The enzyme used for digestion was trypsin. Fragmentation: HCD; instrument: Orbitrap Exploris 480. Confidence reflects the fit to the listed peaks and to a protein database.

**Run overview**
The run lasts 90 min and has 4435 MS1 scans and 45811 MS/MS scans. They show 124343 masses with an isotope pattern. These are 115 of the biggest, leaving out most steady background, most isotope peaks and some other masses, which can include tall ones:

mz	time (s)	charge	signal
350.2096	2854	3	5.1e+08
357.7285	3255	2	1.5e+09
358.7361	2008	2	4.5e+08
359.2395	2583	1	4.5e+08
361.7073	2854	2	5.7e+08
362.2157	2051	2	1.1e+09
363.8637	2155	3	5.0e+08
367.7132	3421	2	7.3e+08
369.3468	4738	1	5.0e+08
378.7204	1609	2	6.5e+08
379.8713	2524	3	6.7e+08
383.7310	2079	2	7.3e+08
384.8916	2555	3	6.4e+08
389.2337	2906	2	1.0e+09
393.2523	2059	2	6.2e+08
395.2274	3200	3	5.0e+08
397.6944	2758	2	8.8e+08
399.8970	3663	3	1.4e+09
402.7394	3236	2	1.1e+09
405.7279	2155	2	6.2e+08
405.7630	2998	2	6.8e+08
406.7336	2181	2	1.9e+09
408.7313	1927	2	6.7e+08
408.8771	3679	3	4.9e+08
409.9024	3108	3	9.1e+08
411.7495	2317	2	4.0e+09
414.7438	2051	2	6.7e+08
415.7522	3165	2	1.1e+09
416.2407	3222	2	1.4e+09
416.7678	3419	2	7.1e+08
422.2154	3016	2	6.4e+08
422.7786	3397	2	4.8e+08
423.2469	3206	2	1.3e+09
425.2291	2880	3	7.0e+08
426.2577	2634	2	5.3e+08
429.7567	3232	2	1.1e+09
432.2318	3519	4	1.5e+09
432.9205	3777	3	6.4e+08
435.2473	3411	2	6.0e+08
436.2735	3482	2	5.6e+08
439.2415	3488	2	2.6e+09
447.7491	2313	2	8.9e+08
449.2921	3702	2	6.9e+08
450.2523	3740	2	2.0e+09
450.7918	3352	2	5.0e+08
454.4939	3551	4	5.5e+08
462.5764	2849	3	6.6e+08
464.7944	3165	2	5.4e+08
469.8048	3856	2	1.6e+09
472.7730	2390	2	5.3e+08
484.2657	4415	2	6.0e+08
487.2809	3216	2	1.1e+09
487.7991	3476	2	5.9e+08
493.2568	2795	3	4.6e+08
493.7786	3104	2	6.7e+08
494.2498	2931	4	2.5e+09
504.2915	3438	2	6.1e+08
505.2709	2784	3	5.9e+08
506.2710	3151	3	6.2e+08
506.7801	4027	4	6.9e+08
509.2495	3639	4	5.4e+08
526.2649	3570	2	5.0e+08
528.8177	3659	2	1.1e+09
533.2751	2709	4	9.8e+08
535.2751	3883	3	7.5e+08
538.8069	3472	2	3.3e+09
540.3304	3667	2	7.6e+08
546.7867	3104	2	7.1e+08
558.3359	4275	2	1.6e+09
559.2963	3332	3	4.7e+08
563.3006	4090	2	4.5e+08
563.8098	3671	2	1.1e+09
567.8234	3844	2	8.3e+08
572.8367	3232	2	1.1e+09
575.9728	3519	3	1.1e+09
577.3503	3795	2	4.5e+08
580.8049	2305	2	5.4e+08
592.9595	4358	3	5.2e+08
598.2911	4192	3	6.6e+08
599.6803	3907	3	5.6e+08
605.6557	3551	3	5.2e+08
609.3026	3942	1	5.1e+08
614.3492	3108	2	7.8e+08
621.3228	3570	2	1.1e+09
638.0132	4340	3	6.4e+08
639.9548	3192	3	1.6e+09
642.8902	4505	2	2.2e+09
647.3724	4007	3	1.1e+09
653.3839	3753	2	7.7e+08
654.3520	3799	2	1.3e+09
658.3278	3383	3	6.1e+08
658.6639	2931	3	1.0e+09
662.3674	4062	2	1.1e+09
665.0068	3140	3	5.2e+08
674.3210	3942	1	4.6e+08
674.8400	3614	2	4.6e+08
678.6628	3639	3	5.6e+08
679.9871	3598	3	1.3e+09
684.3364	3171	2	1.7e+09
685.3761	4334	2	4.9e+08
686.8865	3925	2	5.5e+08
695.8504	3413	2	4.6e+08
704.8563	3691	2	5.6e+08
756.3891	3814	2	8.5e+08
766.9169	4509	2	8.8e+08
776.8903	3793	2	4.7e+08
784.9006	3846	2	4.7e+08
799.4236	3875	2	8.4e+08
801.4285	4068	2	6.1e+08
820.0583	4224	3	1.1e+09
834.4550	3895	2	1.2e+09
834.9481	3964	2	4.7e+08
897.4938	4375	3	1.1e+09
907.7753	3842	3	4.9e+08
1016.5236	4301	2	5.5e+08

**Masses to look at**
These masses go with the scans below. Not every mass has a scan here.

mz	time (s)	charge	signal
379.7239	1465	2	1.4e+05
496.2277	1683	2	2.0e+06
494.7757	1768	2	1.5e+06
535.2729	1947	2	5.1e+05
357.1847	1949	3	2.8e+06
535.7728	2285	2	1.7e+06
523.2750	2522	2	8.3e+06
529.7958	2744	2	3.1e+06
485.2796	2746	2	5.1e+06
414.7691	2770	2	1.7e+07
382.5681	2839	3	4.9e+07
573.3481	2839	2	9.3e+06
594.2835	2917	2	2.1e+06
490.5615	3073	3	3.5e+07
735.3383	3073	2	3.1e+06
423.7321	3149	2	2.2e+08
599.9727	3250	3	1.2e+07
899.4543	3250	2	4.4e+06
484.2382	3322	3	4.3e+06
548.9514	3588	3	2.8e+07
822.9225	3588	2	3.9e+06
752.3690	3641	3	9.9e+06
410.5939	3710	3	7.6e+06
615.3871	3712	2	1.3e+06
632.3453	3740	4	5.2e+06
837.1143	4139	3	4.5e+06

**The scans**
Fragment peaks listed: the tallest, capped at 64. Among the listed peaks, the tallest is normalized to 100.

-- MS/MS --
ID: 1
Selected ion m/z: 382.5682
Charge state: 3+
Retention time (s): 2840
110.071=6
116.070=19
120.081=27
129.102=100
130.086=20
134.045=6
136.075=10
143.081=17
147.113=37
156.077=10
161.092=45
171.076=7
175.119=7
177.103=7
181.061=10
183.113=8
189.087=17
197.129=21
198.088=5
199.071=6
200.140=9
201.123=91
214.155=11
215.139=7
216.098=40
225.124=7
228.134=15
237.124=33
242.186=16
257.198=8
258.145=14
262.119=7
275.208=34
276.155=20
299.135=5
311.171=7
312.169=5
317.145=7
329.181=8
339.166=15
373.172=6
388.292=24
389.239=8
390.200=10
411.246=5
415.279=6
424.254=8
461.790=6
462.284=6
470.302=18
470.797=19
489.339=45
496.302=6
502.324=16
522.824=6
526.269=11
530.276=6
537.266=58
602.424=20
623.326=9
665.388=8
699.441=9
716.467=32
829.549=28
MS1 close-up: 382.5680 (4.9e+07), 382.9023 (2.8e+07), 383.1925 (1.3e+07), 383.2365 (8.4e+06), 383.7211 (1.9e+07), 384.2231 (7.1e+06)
Candidates, best first:
1. TSQLNLTLKK - 99%
Peak annotations: 129.102 [y_1-H2O] | 161.092 [a_2] | 489.339 [y_4] | 147.113 [y_1] | 275.208 [y_2] | 716.467 [y_6] | 829.549 [y_7] | 388.292 [y_3] | 602.424 [y_5] | 130.086 [y_1-NH3] | 470.797 [y_8-NH3²⁺] | 470.302 [y_8-H2O²⁺] | 189.087 [b_2] | 699.441 [y_6-NH3] | 257.198 [y_2-H2O] | 329.181 [internal SQL] | 171.076 [b_2-H2O] | 317.145 [b_3] | 311.171 [internal SQL-H2O] | 415.279 [y_7²⁺] | 522.824 [y_9²⁺] | 299.135 [b_3-H2O]

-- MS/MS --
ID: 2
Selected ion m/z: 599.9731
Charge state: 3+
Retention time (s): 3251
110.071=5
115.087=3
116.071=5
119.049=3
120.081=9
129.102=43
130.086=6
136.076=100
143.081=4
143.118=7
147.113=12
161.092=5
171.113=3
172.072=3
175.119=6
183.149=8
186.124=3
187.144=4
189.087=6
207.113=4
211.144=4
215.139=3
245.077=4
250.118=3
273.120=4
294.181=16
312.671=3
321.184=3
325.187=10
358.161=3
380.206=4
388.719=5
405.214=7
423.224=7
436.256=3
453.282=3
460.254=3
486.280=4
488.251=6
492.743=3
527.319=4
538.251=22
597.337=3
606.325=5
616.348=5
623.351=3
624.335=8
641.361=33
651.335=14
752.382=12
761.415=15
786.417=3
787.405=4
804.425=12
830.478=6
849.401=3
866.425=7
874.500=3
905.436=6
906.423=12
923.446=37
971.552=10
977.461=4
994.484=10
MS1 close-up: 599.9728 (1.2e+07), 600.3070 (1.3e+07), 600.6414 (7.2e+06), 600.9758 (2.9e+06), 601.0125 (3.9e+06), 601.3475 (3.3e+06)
Candidates, best first:
1. STKPLNYAGNTIDEFK - 99%
Peak annotations: 136.076 [Imm-Y] | 129.102 [y_1-H2O] | 923.446 [y_8] | 641.361 [b_6] | 538.251 [y_4] | 294.181 [y_2] | 651.335 [y_5] | 804.425 [b_7] | 752.382 [y_6] | 906.423 [y_8-NH3] | 147.113 [y_1] | 325.187 [internal PLN] | 994.484 [y_9] | 120.081 [Imm-F] | 183.149 [internal PL-CO] | 624.335 [b_6-NH3] | 423.224 [y_3] | 405.214 [y_3-H2O] | 866.425 [y_7] | 905.436 [y_8-H2O] | 130.086 [y_1-NH3] | 488.251 [internal PLNY] | 189.087 [b_2] | 161.092 [a_2] | 211.144 [internal PL] | 273.120 [internal GNT] | 977.461 [y_9-NH3] | 527.319 [b_5] | 787.405 [b_7-NH3] | 187.144 [internal TI-CO] | 245.077 [internal DE] | 786.417 [b_7-H2O] | 623.351 [b_6-H2O] | 321.184 [b_6²⁺] | 312.671 [b_6-NH3²⁺] | 849.401 [y_7-NH3] | 453.282 [internal KPLN] | 172.072 [internal GN] | 358.161 [internal IDE] | 215.139 [internal TI]

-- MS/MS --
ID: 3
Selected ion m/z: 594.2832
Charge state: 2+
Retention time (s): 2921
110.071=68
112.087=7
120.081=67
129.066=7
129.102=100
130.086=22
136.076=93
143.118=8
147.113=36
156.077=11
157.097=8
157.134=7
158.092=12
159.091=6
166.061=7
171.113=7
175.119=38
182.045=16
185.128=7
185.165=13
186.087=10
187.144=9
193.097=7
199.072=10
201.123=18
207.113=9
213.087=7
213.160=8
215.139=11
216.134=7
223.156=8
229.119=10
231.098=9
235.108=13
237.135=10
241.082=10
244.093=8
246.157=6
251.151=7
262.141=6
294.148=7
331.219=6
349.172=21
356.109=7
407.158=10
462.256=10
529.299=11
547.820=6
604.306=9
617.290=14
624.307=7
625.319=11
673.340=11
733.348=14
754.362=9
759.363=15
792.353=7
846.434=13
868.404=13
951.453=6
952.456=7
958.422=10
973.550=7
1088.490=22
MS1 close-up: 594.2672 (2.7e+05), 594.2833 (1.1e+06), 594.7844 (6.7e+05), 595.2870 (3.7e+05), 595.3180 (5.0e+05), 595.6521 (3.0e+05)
Candidates, best first:
1. VGYNEYISDK - 99%
Peak annotations: 129.102 [a_2] | 136.076 [Imm-Y] | 147.113 [y_1] | 1088.490 [y_9] | 130.086 [y_1-NH3] | 349.172 [y_3] | 868.404 [y_7] | 625.319 [y_5] | 407.158 [internal YNE] | 462.256 [y_4] | 754.362 [y_6] | 157.097 [b_2] | 262.141 [y_2]

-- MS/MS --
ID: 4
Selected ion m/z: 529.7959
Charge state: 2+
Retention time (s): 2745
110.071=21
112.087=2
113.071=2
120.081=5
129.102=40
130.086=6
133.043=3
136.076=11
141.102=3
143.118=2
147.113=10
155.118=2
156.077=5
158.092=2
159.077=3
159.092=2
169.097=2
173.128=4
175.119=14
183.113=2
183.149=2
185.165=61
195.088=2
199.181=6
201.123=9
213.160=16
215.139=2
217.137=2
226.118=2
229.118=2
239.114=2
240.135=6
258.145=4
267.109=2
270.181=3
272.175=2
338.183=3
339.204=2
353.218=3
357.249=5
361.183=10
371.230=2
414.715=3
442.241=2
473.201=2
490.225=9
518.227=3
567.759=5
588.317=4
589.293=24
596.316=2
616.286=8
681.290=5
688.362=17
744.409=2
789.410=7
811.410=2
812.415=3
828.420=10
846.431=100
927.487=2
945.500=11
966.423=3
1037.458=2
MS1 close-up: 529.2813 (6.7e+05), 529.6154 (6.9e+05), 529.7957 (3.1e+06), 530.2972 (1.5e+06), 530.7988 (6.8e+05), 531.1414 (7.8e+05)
Candidates, best first:
1. LVGTVVEGER - 99%
Peak annotations: 846.431 [y_8] | 185.165 [a_2] | 589.293 [y_5] | 688.362 [y_6] | 213.160 [b_2] | 175.119 [y_1] | 945.500 [y_9] | 361.183 [y_3] | 828.420 [y_8-H2O] | 490.225 [y_4] | 201.123 [internal TV] | 789.410 [y_7] | 240.135 [internal VGT-H2O] | 173.128 [internal TV-CO] | 258.145 [internal VGT] | 270.181 [b_3] | 353.218 [b_4-H2O] | 159.077 [internal GT] | 414.715 [y_8-H2O²⁺] | 158.092 [y_1-NH3] | 927.487 [y_9-H2O] | 371.230 [b_4] | 473.201 [y_4-NH3] | 229.118 [internal VE] | 183.113 [internal TV-H2O] | 112.087 [Imm-R-NH3]

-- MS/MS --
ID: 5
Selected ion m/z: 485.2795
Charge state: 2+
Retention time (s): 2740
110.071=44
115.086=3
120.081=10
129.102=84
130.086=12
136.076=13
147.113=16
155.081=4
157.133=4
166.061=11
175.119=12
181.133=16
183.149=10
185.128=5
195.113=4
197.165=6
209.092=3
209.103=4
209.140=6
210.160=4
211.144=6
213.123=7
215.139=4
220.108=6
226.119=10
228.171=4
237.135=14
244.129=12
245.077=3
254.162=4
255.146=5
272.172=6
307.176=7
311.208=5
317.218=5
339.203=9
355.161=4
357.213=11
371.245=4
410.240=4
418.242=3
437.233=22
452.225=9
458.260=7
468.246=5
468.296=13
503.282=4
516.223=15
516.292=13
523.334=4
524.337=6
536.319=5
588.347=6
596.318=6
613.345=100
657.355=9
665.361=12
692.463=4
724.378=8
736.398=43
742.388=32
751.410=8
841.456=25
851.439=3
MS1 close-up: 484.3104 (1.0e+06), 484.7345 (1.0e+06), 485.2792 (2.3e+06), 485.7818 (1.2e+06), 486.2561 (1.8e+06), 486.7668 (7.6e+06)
Candidates, best first:
1. KVEPPFPR - 99%
Peak annotations: 613.345 [y_5] | 742.388 [y_6] | 841.456 [y_7] | 516.292 [y_4] | 175.119 [y_1] | 357.213 [b_3] | 120.081 [Imm-F] | 339.203 [b_3-H2O] | 724.378 [y_6-H2O] | 307.176 [y_5²⁺] | 211.144 [b_2-NH3] | 596.318 [y_5-NH3] | 272.172 [y_2] | 255.146 [y_2-NH3] | 228.171 [b_2] | 254.162 [y_2-H2O] | 210.160 [b_2-H2O]

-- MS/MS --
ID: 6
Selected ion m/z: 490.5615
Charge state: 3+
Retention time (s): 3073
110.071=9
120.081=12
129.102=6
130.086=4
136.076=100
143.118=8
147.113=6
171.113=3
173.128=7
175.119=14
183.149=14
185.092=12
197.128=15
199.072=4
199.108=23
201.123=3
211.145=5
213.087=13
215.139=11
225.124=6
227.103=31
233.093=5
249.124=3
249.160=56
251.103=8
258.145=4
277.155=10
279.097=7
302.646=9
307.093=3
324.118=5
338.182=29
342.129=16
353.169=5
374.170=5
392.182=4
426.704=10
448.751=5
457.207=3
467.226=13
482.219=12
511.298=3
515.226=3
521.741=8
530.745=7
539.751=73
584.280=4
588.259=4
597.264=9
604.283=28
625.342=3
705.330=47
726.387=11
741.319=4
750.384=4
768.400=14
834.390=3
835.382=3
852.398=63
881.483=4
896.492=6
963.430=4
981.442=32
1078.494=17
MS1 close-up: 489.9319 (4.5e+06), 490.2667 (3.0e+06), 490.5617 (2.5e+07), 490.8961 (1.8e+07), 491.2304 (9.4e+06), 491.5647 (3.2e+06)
Candidates, best first:
1. LYDPEFTHEYR - 99%
Peak annotations: 136.076 [Imm-Y] | 539.751 [y_8²⁺] | 852.398 [y_6] | 249.160 [a_2] | 705.330 [y_5] | 981.442 [y_7] | 227.103 [internal PE] | 338.182 [y_2] | 604.283 [y_4] | 199.108 [internal PE-CO] | 1078.494 [y_8] | 342.129 [internal DPE] | 175.119 [y_1] | 213.087 [internal DP] | 467.226 [y_3] | 120.081 [Imm-F] | 482.219 [y_7-H2O²⁺] | 185.092 [internal DP-CO] | 426.704 [y_6²⁺] | 277.155 [b_2] | 302.646 [y_4²⁺] | 597.264 [y_9²⁺] | 110.071 [Imm-H] | 251.103 [internal YD-CO] | 279.097 [internal YD] | 530.745 [y_8-H2O²⁺] | 374.170 [b_3-H2O] | 353.169 [y_5²⁺] | 324.118 [internal DPE-H2O] | 963.430 [y_7-H2O] | 588.259 [y_9-H2O²⁺] | 741.319 [internal PEFTHE] | 392.182 [b_3] | 834.390 [y_6-H2O] | 249.124 [internal FT] | 515.226 [internal EFTH]

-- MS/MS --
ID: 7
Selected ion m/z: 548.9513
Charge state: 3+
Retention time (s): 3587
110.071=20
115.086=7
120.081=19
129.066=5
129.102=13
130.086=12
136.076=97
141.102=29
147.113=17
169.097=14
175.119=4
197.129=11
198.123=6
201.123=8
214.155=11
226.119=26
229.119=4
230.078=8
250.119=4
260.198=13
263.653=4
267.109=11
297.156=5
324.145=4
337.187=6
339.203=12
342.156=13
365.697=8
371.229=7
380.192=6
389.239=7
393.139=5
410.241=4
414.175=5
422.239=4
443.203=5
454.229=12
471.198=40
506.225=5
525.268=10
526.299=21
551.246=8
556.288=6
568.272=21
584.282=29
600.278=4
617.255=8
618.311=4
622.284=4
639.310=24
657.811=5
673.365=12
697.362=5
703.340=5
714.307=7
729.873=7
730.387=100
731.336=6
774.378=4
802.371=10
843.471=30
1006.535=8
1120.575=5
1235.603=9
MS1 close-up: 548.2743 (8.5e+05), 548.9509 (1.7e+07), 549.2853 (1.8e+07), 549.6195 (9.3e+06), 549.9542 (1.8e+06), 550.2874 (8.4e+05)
Candidates, best first:
1. APQIDNYLGFHEIK - 99%
Peak annotations: 730.387 [y_6] | 136.076 [Imm-Y] | 471.198 [internal GFHE] | 843.471 [y_7] | 141.102 [a_2] | 226.119 [internal PQ] | 639.310 [b_6] | 568.272 [internal PQIDN] | 526.299 [y_4] | 110.071 [Imm-H] | 120.081 [Imm-F] | 147.113 [y_1] | 169.097 [b_2] | 129.102 [y_1-H2O] | 260.198 [y_2] | 342.156 [internal GFH] | 339.203 [internal PQI] | 673.365 [y_5] | 130.086 [y_1-NH3] | 454.229 [internal PQID] | 267.109 [internal HE] | 802.371 [b_7] | 525.268 [b_5] | 1235.603 [y_10] | 201.123 [internal ID-CO] | 230.078 [internal DN] | 1006.535 [y_8] | 365.697 [y_6²⁺] | 389.239 [y_3] | 729.873 [y_12-H2O²⁺] | 371.229 [y_3-H2O] | 731.336 [internal PQIDNY] | 198.123 [internal PQ-CO] | 337.187 [y_5²⁺] | 380.192 [internal HEI] | 414.175 [internal FHE] | 393.139 [internal DNY] | 297.156 [b_3] | 506.225 [internal IDNY] | 1120.575 [y_9] | 422.239 [y_7²⁺] | 263.653 [y_4²⁺] | 229.119 [internal ID] | 618.311 [y_10²⁺] | 774.378 [a_7] | 622.284 [b_6-NH3] | 410.241 [b_4]

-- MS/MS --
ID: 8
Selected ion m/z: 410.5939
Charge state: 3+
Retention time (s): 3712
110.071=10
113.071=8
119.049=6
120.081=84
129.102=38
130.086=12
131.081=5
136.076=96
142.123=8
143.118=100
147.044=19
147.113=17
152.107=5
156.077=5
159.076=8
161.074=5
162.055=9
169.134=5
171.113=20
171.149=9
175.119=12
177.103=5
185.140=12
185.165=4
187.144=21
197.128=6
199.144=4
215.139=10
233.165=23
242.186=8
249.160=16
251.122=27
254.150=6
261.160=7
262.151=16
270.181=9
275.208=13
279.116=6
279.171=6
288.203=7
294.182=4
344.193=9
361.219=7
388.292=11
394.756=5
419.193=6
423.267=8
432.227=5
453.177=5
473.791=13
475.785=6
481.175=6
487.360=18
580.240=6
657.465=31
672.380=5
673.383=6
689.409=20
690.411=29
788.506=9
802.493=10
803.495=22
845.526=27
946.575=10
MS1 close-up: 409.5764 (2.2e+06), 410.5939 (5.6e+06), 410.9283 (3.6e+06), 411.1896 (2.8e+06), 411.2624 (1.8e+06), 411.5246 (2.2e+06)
Candidates, best first:
1. GLLTGMGIVLKK - 99%
Peak annotations: 143.118 [a_2] | 129.102 [y_1-H2O] | 657.465 [y_6] | 845.526 [y_8] | 171.113 [b_2] | 487.360 [y_4] | 147.113 [y_1] | 473.791 [y_9²⁺] | 275.208 [y_2] | 130.086 [y_1-NH3] | 388.292 [y_3] | 946.575 [y_9] | 788.506 [y_7] | 270.181 [internal GIV] | 423.267 [y_8²⁺] | 394.756 [y_7²⁺]

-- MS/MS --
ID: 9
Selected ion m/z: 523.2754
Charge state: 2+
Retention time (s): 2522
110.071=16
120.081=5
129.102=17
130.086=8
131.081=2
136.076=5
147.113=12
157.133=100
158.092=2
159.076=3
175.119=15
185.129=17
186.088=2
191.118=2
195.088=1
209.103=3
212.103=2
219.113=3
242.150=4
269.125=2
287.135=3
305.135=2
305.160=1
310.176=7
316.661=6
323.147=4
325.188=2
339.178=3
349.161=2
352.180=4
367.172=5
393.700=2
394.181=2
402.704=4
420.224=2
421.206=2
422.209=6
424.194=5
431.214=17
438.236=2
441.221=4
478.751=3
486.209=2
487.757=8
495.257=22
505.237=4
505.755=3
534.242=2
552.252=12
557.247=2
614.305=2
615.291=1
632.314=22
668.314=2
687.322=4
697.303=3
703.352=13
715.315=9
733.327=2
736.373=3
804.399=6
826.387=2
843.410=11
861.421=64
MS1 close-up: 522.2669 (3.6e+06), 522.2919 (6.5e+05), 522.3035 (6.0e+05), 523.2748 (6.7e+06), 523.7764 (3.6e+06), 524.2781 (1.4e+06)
Candidates, best first:
1. AIGTAHGQYK - 99%
Peak annotations: 157.133 [a_2] | 861.421 [y_8] | 495.257 [y_4] | 632.314 [y_5] | 431.214 [y_8²⁺] | 129.102 [y_1-H2O] | 185.129 [b_2] | 110.071 [Imm-H] | 703.352 [y_6] | 147.113 [y_1] | 843.410 [y_8-H2O] | 487.757 [y_9²⁺] | 130.086 [y_1-NH3] | 310.176 [y_2] | 804.399 [y_7] | 316.661 [y_5²⁺] | 422.209 [y_8-H2O²⁺] | 136.076 [Imm-Y] | 367.172 [internal GTAH] | 242.150 [b_3] | 441.221 [b_9-H2O²⁺] | 402.704 [y_7²⁺] | 323.147 [internal HGQ] | 352.180 [y_6²⁺] | 478.751 [y_9-H2O²⁺] | 736.373 [b_8] | 209.103 [internal AH] | 159.076 [internal GT] | 486.209 [internal HGQY] | 158.092 [internal GQ-CO] | 421.206 [y_3-NH3] | 186.088 [internal GQ] | 394.181 [internal AHGQ] | 438.236 [y_3] | 420.224 [y_3-H2O] | 393.700 [y_7-H2O²⁺] | 325.188 [b_4-H2O] | 131.081 [internal GT-CO] | 615.291 [y_5-NH3] | 195.088 [internal HG]

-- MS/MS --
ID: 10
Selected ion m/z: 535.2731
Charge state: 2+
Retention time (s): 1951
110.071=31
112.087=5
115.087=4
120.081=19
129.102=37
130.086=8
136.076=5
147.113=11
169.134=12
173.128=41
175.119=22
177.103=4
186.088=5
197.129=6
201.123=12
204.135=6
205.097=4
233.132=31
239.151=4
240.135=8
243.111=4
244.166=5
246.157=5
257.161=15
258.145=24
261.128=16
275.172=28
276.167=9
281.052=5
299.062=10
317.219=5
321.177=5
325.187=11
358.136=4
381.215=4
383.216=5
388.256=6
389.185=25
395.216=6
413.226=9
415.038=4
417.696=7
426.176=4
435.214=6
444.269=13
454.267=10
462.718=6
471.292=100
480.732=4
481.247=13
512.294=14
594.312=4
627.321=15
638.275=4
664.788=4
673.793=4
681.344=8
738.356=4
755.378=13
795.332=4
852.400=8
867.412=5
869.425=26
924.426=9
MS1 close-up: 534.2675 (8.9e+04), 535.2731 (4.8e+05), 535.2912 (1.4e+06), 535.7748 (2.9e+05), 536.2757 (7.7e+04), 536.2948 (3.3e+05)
Candidates, best first:
1. SLNQDVHTR - 99%
Peak annotations: 173.128 [a_2] | 110.071 [Imm-H] | 869.425 [y_7] | 175.119 [y_1] | 627.321 [y_5] | 512.294 [y_4] | 755.378 [y_6] | 201.123 [b_2] | 413.226 [y_3] | 276.167 [y_2] | 852.400 [y_7-NH3] | 435.214 [y_7²⁺] | 395.216 [y_3-H2O] | 112.087 [Imm-R-NH3] | 738.356 [y_6-NH3] | 358.136 [internal NQD]

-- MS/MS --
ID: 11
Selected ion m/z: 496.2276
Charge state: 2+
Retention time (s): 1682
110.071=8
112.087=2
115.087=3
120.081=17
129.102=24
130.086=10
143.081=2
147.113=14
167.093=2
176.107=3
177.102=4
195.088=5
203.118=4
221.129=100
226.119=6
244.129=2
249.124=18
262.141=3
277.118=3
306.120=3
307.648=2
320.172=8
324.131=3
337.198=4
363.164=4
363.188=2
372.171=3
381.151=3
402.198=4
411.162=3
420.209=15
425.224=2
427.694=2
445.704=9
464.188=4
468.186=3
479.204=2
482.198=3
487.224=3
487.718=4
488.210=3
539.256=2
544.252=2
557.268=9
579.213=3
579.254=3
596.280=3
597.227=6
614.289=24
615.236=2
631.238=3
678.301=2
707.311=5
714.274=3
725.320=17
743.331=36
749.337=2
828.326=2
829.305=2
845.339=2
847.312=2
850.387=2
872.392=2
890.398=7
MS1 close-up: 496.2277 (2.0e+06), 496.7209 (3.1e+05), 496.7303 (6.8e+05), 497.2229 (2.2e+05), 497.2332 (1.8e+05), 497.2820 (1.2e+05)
Candidates, best first:
1. TFEGHGTDK - 99%
Peak annotations: 221.129 [a_2] | 743.331 [y_7] | 614.289 [y_6] | 129.102 [y_1-H2O] | 249.124 [b_2] | 120.081 [Imm-F] | 725.320 [y_7-H2O] | 420.209 [y_4] | 147.113 [y_1] | 130.086 [y_1-NH3] | 557.268 [y_5] | 445.704 [y_8²⁺] | 110.071 [Imm-H] | 890.398 [y_8] | 195.088 [internal GH] | 402.198 [y_4-H2O] | 487.718 [p-NH3²⁺] | 363.164 [y_7-H2O²⁺] | 324.131 [internal EGH] | 277.118 [internal FE] | 372.171 [y_7²⁺] | 306.120 [internal EGH-H2O] | 411.162 [internal HGTD] | 381.151 [internal EGHG] | 262.141 [y_2] | 596.280 [y_6-H2O] | 487.224 [p-H2O²⁺] | 845.339 [b_8] | 539.256 [y_5-H2O] | 244.129 [y_2-H2O] | 167.093 [internal GH-CO] | 363.188 [y_3] | 872.392 [y_8-H2O] | 307.648 [y_6²⁺]

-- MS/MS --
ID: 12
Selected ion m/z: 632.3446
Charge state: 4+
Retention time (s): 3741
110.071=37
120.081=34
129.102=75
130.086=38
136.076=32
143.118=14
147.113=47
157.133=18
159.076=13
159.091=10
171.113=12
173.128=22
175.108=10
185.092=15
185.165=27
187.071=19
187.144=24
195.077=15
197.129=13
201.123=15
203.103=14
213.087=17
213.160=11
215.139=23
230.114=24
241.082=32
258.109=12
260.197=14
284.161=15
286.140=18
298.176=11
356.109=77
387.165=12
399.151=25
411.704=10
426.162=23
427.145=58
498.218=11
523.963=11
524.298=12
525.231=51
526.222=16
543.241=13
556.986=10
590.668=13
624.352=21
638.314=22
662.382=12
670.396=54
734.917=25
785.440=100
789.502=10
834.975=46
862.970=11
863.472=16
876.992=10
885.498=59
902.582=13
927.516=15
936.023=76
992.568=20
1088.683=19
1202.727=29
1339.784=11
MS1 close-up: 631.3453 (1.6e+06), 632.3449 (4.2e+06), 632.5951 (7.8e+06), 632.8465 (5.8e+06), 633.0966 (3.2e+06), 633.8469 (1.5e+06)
Candidates, best first:
1. QEDAVITTVTEHNSVLRPLYLK - 99%
Peak annotations: 785.440 [y_13²⁺] | 356.109 [b_3-NH3] | 936.023 [y_16²⁺] | 129.102 [y_1-H2O] | 885.498 [y_15²⁺] | 427.145 [b_4-NH3] | 670.396 [y_11²⁺] | 525.231 [b_5-H2O] | 147.113 [y_1] | 834.975 [y_14²⁺] | 130.086 [y_1-NH3] | 110.071 [Imm-H] | 241.082 [b_2-NH3] | 136.076 [Imm-Y] | 1202.727 [y_10] | 185.165 [internal VI-CO] | 734.917 [y_12²⁺] | 187.144 [internal IT-CO] | 230.114 [a_2] | 426.162 [b_4-H2O] | 215.139 [internal IT] | 173.128 [internal TV-CO] | 638.314 [b_6-H2O] | 624.352 [y_16³⁺] | 992.568 [y_17²⁺] | 187.071 [internal DA] | 1088.683 [y_9] | 286.140 [internal DAV] | 201.123 [internal TV] | 927.516 [y_16-NH3²⁺] | 185.092 [internal TT-H2O] | 143.118 [internal AV-CO] | 260.197 [y_2] | 203.103 [internal TT] | 902.582 [y_7] | 159.076 [internal DA-CO] | 543.241 [b_5] | 590.668 [y_15³⁺] | 197.129 [internal IT-H2O] | 258.109 [b_2] | 524.298 [y_13³⁺+i] | 171.113 [internal AV] | 213.160 [internal VI] | 1339.784 [y_11] | 523.963 [y_13³⁺] | 175.108 [internal TT-CO] | 556.986 [y_14³⁺] | 789.502 [y_6] | 876.992 [y_15-NH3²⁺]

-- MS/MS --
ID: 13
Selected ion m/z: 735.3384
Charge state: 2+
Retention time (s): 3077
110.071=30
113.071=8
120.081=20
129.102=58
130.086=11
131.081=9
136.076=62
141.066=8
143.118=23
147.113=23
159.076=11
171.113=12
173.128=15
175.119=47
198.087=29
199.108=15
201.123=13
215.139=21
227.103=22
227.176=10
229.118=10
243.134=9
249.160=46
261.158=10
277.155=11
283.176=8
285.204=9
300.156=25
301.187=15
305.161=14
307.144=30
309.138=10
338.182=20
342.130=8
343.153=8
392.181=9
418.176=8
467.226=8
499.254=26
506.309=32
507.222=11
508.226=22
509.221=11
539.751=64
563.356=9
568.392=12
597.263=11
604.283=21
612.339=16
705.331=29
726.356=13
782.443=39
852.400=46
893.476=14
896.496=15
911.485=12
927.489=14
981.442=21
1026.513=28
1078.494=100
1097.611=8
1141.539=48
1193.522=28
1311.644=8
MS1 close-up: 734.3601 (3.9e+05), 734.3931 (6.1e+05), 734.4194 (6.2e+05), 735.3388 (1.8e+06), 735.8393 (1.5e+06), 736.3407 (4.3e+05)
The same neutral mass as scan 6, at another charge and at about the same time. The peaks in common include that scan's y_3, y_4, y_5, y_6, y_7, y_8, y_8²⁺ and y_9²⁺.
Candidates, best first:
1. LYDPEFTHEYR - 99%
Peak annotations: 1078.494 [y_8] | 539.751 [y_8²⁺] | 136.076 [Imm-Y] | 175.119 [y_1] | 249.160 [a_2] | 852.400 [y_6] | 110.071 [Imm-H] | 705.331 [y_5] | 1193.522 [y_9] | 227.103 [internal PE] | 981.442 [y_7] | 604.283 [y_4] | 338.182 [y_2] | 120.081 [Imm-F] | 199.108 [internal PE-CO] | 277.155 [b_2] | 597.263 [y_9²⁺] | 392.181 [b_3] | 467.226 [y_3] | 342.130 [internal DPE]

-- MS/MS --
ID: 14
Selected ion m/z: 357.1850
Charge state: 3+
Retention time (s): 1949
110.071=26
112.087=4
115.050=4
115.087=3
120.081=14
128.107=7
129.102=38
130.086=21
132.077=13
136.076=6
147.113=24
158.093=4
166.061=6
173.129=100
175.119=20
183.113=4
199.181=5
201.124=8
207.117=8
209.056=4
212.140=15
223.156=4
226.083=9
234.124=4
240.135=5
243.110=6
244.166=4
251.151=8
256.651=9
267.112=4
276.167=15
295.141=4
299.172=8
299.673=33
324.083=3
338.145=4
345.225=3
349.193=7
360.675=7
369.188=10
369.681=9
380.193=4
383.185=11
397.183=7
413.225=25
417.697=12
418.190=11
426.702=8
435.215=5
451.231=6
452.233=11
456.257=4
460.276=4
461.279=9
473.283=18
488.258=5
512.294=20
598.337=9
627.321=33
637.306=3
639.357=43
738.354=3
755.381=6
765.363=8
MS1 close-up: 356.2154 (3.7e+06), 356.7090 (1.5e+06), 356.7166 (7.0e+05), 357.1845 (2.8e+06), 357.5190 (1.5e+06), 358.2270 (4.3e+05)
The same neutral mass as scan 10, in a different charge state and at about the same time. Shared peaks include scan 10's b_2, y_1, y_2, y_3, y_4, y_5, y_6 and y_7²⁺.
Candidates, best first:
1. SLNQDVHTR - 99%
Peak annotations: 173.129 [a_2] | 627.321 [y_5] | 110.071 [Imm-H] | 413.225 [y_3] | 512.294 [y_4] | 175.119 [y_1] | 276.167 [y_2] | 369.188 [y_6-H2O²⁺] | 256.651 [y_4²⁺] | 369.681 [y_6-NH3²⁺] | 201.124 [b_2] | 426.702 [y_7-NH3²⁺] | 207.117 [y_3²⁺] | 243.110 [internal NQ] | 755.381 [y_6] | 435.215 [y_7²⁺] | 158.093 [y_1-NH3] | 183.113 [b_2-H2O] | 112.087 [Imm-R-NH3] | 738.354 [y_6-NH3]

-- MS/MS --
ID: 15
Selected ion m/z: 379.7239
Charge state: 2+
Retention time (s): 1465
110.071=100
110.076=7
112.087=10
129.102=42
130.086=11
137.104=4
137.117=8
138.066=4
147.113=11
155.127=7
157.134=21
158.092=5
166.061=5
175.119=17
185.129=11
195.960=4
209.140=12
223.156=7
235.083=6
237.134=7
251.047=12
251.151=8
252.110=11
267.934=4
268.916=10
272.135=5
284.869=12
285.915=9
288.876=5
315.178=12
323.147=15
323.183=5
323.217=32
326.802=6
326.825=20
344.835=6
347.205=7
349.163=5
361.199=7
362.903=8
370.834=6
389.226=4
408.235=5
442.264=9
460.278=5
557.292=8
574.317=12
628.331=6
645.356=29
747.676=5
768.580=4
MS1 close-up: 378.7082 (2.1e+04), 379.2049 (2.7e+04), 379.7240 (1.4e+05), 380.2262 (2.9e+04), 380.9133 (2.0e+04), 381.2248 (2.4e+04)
Candidates, best first: unassigned

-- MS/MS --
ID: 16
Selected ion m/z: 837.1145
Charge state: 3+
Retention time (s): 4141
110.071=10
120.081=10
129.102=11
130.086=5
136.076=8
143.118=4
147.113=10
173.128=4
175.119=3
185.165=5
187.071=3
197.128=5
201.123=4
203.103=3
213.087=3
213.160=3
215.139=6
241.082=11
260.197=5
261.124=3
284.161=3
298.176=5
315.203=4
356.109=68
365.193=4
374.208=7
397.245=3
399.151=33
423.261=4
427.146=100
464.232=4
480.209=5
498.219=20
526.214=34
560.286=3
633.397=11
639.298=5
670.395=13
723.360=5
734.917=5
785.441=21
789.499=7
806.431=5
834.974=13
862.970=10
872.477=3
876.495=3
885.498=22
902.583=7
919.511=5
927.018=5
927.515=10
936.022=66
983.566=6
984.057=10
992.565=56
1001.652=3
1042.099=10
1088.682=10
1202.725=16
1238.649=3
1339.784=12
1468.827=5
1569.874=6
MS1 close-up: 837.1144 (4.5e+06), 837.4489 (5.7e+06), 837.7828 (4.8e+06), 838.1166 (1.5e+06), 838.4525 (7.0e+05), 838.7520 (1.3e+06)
Against scan 12, the neutral mass is about 17.03 Da lighter. Shared peaks include scan 12's y_11, y_11²⁺, y_12²⁺, y_13²⁺, y_14²⁺, y_15²⁺, y_16²⁺ and y_17²⁺. Moved by the same mass: that scan's b_2 to 241.082, b_5 to 526.214.
Candidates, best first:
1. [Gln->pyro-Glu]-QEDAVITTVTEHNSVLRPLYLK - 99%
Peak annotations: 427.146 [b_4] | 356.109 [b_3] | 936.022 [y_16²⁺] | 992.565 [y_17²⁺] | 526.214 [b_5] | 399.151 [a_4] | 885.498 [y_15²⁺] | 785.441 [y_13²⁺] | 498.219 [a_5] | 1202.725 [y_10] | 670.395 [y_11²⁺] | 834.974 [y_14²⁺] | 1339.784 [y_11] | 241.082 [b_2] | 129.102 [y_1-H2O] | 633.397 [y_5] | 110.071 [Imm-H] | 927.515 [y_16-NH3²⁺] | 1088.682 [y_9] | 984.057 [y_17-NH3²⁺] | 147.113 [y_1] | 1042.099 [y_18²⁺] | 136.076 [Imm-Y] | 789.499 [y_6] | 374.208 [internal PLY] | 902.583 [y_7] | 1569.874 [y_13] | 983.566 [y_17-H2O²⁺] | 215.139 [internal IT] | 927.018 [y_16-H2O²⁺] | 130.086 [y_1-NH3] | 734.917 [y_12²⁺] | 197.128 [internal IT-H2O] | 639.298 [b_6] | 185.165 [internal VI-CO] | 1468.827 [y_12] | 260.197 [y_2] | 423.261 [y_3] | 201.123 [internal TV] | 173.128 [internal TV-CO] | 1001.652 [y_8] | 213.087 [a_2] | 203.103 [internal TT] | 876.495 [y_15-H2O²⁺] | 187.071 [internal DA] | 213.160 [internal VI]

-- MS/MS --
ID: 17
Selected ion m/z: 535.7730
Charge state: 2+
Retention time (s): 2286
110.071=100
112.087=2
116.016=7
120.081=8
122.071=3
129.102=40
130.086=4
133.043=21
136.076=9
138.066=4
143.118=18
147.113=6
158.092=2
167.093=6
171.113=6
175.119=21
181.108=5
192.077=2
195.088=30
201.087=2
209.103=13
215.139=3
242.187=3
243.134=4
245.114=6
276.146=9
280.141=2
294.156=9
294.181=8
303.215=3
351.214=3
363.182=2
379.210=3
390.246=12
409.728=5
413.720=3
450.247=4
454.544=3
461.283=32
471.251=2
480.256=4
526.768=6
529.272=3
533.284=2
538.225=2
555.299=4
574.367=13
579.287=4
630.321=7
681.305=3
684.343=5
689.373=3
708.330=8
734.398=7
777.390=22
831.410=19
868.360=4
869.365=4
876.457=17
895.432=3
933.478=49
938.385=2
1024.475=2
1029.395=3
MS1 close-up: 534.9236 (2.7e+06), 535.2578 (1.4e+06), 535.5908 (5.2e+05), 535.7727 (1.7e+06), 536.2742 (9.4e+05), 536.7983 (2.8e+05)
Candidates, best first:
1. HGVFTQRPE - 99%
Peak annotations: 110.071 [Imm-H] | 933.478 [y_8] | 195.088 [b_2] | 777.390 [y_6] | 876.457 [y_7] | 294.156 [b_3] | 276.146 [b_3-H2O] | 120.081 [Imm-F] | 630.321 [y_5] | 526.768 [p-H2O²⁺] | 245.114 [y_2] | 167.093 [a_2] | 413.720 [b_7²⁺] | 529.272 [y_4] | 533.284 [internal FTQR] | 112.087 [Imm-R-NH3]

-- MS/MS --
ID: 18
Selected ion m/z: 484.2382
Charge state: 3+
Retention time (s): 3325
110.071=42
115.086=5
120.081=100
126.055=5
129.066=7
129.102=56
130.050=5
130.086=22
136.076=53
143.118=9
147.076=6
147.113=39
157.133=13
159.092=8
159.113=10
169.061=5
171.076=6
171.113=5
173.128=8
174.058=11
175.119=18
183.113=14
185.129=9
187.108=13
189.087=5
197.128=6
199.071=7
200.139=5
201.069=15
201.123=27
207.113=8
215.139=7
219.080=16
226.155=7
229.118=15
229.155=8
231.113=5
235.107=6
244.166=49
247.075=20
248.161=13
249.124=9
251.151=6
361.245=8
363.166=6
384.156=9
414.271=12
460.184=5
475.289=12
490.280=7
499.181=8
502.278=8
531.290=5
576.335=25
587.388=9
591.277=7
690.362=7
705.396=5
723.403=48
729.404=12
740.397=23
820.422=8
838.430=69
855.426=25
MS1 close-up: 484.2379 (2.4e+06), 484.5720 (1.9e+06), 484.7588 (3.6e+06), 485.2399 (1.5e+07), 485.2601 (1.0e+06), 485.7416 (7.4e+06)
Candidates, best first:
1. ESFGDSVNIHFAK - 90%
Peak annotations: 120.081 [Imm-F] | 129.102 [y_1-H2O] | 110.071 [Imm-H] | 147.113 [y_1] | 201.123 [y_2-NH3] | 130.086 [y_1-NH3] | 183.113 [y_3²⁺] | 729.404 [y_6] | 502.278 [y_4] | 199.071 [b_2-H2O] | 200.139 [y_2-H2O] | 189.087 [a_2]

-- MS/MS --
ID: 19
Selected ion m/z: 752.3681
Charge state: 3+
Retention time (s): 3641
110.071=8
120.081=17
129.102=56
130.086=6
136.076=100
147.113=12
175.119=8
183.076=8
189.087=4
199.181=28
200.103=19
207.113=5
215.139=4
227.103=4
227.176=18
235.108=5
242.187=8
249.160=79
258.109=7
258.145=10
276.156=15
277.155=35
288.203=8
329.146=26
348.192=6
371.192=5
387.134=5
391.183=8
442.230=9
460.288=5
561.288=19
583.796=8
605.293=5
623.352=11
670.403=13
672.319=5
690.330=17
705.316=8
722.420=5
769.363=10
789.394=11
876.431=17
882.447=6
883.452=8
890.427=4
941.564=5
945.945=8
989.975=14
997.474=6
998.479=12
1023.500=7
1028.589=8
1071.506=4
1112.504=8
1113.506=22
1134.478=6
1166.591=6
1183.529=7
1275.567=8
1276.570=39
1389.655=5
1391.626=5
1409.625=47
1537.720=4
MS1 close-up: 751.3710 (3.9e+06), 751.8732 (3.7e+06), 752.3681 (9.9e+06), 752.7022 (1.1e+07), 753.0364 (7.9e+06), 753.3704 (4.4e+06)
Candidates, best first:
1. LYAQELKPEC[Carbamidomethyl]FSVEGLDEK - 99%
Peak annotations: 136.076 [Imm-Y] | 249.160 [a_2] | 129.102 [y_1-H2O] | 1409.625 [y_12] | 277.155 [b_2] | 329.146 [internal AQE] | 561.288 [y_5] | 200.103 [internal AQ] | 690.330 [y_6] | 120.081 [Imm-F] | 876.431 [y_8] | 276.156 [y_2] | 989.975 [y_17²⁺] | 147.113 [y_1] | 789.394 [y_7] | 769.363 [y_13²⁺] | 258.145 [y_2-H2O] | 442.230 [internal AQEL] | 945.945 [y_16-NH3²⁺] | 391.183 [y_3] | 242.187 [internal LK] | 705.316 [y_12²⁺] | 1023.500 [y_9] | 258.109 [internal QE] | 1183.529 [y_10] | 348.192 [b_3] | 130.086 [y_1-NH3] | 207.113 [internal YA-CO] | 371.192 [internal QEL] | 672.319 [y_6-H2O] | 387.134 [internal PEC[Carbamidomethyl]] | 1391.626 [y_12-H2O] | 235.108 [internal YA] | 605.293 [b_5] | 227.103 [internal PE] | 1537.720 [y_13] | 890.427 [y_15²⁺] | 1071.506 [y_18²⁺]
Likely co-fragmented peptide: ILYDDC[Carbamidomethyl]VYATLR, 2+, precursor 751.37. Ions: 175.119 [y_1] | 227.176 [b_2] | 288.203 [y_2] | 460.288 [y_4] | 623.352 [y_5] | 722.420 [y_6] | 882.447 [y_7] | 997.474 [y_8] | 1112.504 [y_9] | 1275.567 [y_10]

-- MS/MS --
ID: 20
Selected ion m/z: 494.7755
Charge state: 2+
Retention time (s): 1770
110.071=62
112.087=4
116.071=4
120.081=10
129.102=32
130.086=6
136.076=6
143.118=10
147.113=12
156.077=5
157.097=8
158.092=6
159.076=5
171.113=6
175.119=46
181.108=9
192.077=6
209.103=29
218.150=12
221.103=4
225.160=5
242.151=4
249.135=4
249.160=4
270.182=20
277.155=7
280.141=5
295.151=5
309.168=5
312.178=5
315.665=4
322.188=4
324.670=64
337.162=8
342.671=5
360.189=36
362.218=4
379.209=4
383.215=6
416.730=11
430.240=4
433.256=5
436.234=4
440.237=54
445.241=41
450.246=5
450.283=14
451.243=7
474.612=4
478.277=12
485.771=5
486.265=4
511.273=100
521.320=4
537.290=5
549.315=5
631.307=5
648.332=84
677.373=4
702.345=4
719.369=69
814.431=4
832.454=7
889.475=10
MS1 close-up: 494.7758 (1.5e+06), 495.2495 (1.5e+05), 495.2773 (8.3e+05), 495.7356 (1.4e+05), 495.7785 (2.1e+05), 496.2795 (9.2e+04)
Candidates, best first:
1. VGIAHAGAHR - 99%
Peak annotations: 511.273 [y_5] | 648.332 [y_6] | 719.369 [y_7] | 324.670 [y_6²⁺] | 110.071 [Imm-H] | 440.237 [y_4] | 175.119 [y_1] | 445.241 [y_9²⁺] | 360.189 [y_7²⁺] | 129.102 [a_2] | 209.103 [internal AH] | 270.182 [b_3] | 450.283 [a_5] | 478.277 [b_5] | 416.730 [y_8²⁺] | 143.118 [internal GI-CO] | 889.475 [y_9] | 181.108 [internal AH-CO] | 337.162 [internal AHAG] | 157.097 [b_2] | 832.454 [y_8] | 171.113 [internal GI] | 158.092 [y_1-NH3] | 383.215 [y_3] | 485.771 [p-H2O²⁺] | 312.178 [y_2] | 549.315 [b_6] | 295.151 [y_2-NH3] | 631.307 [y_6-NH3] | 280.141 [internal AHA] | 112.087 [Imm-R-NH3] | 322.188 [internal IAH] | 814.431 [b_9] | 242.151 [internal GIA] | 379.209 [internal GIAH] | 677.373 [b_8] | 702.345 [y_7-NH3] | 521.320 [a_6] | 486.265 [p-NH3²⁺]

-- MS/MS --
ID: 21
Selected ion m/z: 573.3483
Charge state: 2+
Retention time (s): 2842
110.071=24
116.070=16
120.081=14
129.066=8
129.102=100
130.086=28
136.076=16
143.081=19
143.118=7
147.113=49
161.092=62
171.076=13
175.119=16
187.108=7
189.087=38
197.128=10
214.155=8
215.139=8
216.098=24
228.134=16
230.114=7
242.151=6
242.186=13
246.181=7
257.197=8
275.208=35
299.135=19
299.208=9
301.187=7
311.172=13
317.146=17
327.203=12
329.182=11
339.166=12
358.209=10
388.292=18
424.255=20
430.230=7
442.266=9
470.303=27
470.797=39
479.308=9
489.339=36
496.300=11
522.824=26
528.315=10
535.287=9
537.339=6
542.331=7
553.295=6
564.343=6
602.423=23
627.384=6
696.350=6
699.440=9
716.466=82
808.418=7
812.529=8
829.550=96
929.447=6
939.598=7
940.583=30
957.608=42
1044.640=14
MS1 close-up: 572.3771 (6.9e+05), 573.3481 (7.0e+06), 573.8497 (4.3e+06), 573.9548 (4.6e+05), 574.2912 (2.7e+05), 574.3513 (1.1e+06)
The same neutral mass as scan 1, in a different charge state and at about the same time. Shared peaks include that scan's y_1, y_2, y_3, y_4, y_5, y_6, y_7 and y_9²⁺.
Candidates, best first:
1. TSQLNLTLKK - 99%
Peak annotations: 129.102 [y_1-H2O] | 829.550 [y_7] | 716.466 [y_6] | 161.092 [a_2] | 147.113 [y_1] | 957.608 [y_8] | 470.797 [y_8-NH3²⁺] | 189.087 [b_2] | 489.339 [y_4] | 275.208 [y_2] | 940.583 [y_8-NH3] | 130.086 [y_1-NH3] | 470.303 [y_8-H2O²⁺] | 522.824 [y_9²⁺] | 216.098 [internal SQ] | 602.423 [y_5] | 299.135 [b_3-H2O] | 388.292 [y_3] | 317.146 [b_3] | 228.134 [internal LN] | 1044.640 [y_9] | 242.186 [internal LK] | 311.172 [internal SQL-H2O] | 171.076 [b_2-H2O] | 329.182 [internal SQL] | 197.128 [internal LT-H2O] | 699.440 [y_6-NH3] | 442.266 [internal LNLT] | 479.308 [y_8²⁺] | 215.139 [internal LT] | 214.155 [internal QL-CO] | 257.197 [y_2-H2O] | 812.529 [y_7-NH3] | 430.230 [b_4] | 939.598 [y_8-H2O] | 242.151 [internal QL] | 564.343 [p-H2O²⁺]

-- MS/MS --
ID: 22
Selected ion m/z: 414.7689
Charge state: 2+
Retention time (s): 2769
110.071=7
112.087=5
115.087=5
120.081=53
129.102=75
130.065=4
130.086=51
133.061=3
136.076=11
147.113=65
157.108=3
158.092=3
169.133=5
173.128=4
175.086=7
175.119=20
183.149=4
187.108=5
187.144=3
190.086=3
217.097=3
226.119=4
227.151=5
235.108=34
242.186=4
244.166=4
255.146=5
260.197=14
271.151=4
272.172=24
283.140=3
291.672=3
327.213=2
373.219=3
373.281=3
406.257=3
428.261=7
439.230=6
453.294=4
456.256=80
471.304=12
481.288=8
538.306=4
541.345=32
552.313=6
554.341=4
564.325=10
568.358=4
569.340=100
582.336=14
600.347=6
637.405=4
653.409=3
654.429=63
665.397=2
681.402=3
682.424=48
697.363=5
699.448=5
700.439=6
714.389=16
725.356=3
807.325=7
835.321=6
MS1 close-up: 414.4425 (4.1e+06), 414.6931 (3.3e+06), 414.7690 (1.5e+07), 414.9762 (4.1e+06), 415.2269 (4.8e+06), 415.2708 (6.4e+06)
Candidates, best first:
1. RLGELLK - 90%
Peak annotations: 569.340 [b_5] | 456.256 [b_4] | 129.102 [y_1-H2O] | 147.113 [y_1] | 654.429 [a_6] | 130.086 [y_1-NH3] | 682.424 [b_6] | 541.345 [a_5] | 260.197 [y_2] | 428.261 [a_4] | 552.313 [b_5-NH3] | 439.230 [b_4-NH3] | 112.087 [Imm-R-NH3] | 242.186 [y_2-H2O] | 373.281 [y_3] | 406.257 [p-NH3²⁺] | 665.397 [b_6-NH3] | 327.213 [b_3]

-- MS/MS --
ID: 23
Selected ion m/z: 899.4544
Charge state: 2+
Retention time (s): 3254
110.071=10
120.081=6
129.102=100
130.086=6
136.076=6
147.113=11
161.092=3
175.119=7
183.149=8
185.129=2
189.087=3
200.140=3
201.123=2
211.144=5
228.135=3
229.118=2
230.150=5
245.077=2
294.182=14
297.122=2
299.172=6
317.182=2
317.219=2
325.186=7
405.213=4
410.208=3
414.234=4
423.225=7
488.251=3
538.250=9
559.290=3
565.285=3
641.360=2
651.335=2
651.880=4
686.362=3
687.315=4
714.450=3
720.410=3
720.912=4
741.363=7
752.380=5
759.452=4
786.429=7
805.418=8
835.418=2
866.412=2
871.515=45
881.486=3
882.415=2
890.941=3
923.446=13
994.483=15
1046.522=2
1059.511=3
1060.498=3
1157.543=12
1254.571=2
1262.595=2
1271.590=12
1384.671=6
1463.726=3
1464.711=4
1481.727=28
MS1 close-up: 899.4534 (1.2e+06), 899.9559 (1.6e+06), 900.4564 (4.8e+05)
Same neutral mass as scan 2, in a different charge state and at about the same time. The peaks in common include that scan's y_1, y_2, y_3, y_4, y_5, y_6, y_8 and y_9.
Candidates, best first:
1. STKPLNYAGNTIDEFK - 99%
Peak annotations: 129.102 [y_1-H2O] | 1481.727 [y_13] | 994.483 [y_9] | 294.182 [y_2] | 923.446 [y_8] | 1271.590 [y_11] | 1157.543 [y_10] | 147.113 [y_1] | 538.250 [y_4] | 183.149 [internal PL-CO] | 805.418 [y_14²⁺] | 325.186 [internal PLN] | 741.363 [y_13²⁺] | 423.225 [y_3] | 120.081 [Imm-F] | 136.076 [Imm-Y] | 130.086 [y_1-NH3] | 299.172 [b_3-H2O] | 1384.671 [y_12] | 230.150 [internal TK] | 752.380 [y_6] | 211.144 [internal PL] | 405.213 [y_3-H2O] | 1464.711 [y_13-NH3] | 414.234 [b_4] | 890.941 [p-NH3²⁺] | 189.087 [b_2] | 488.251 [internal PLNY] | 1463.726 [y_13-H2O] | 228.135 [internal LN] | 565.285 [b_11-H2O²⁺] | 200.140 [internal LN-CO] | 559.290 [internal PLNYA] | 161.092 [a_2] | 245.077 [internal DE] | 651.335 [y_5] | 1254.571 [y_11-NH3] | 317.182 [b_3] | 201.123 [internal ID-CO] | 641.360 [b_6] | 229.118 [internal ID] | 1046.522 [b_10]

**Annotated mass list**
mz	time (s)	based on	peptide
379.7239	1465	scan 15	not assigned
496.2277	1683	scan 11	TFEGHGTDK
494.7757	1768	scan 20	VGIAHAGAHR
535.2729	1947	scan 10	SLNQDVHTR
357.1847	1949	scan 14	SLNQDVHTR
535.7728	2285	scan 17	HGVFTQRPE
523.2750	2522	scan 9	AIGTAHGQYK
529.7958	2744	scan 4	LVGTVVEGER
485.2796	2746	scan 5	KVEPPFPR
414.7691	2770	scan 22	RLGELLK
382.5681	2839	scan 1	TSQLNLTLKK
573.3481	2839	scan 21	TSQLNLTLKK
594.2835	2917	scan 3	VGYNEYISDK
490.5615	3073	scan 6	LYDPEFTHEYR
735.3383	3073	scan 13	LYDPEFTHEYR
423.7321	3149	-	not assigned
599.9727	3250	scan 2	STKPLNYAGNTIDEFK
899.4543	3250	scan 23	STKPLNYAGNTIDEFK
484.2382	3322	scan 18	ESFGDSVNIHFAK
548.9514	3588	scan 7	APQIDNYLGFHEIK
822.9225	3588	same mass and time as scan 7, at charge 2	APQIDNYLGFHEIK
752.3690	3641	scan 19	LYAQELKPEC[Carbamidomethyl]FSVEGLDEK
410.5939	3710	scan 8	GLLTGMGIVLKK
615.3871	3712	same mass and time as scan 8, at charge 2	GLLTGMGIVLKK
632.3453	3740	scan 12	QEDAVITTVTEHNSVLRPLYLK
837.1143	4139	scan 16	[Gln->pyro-Glu]-QEDAVITTVTEHNSVLRPLYLK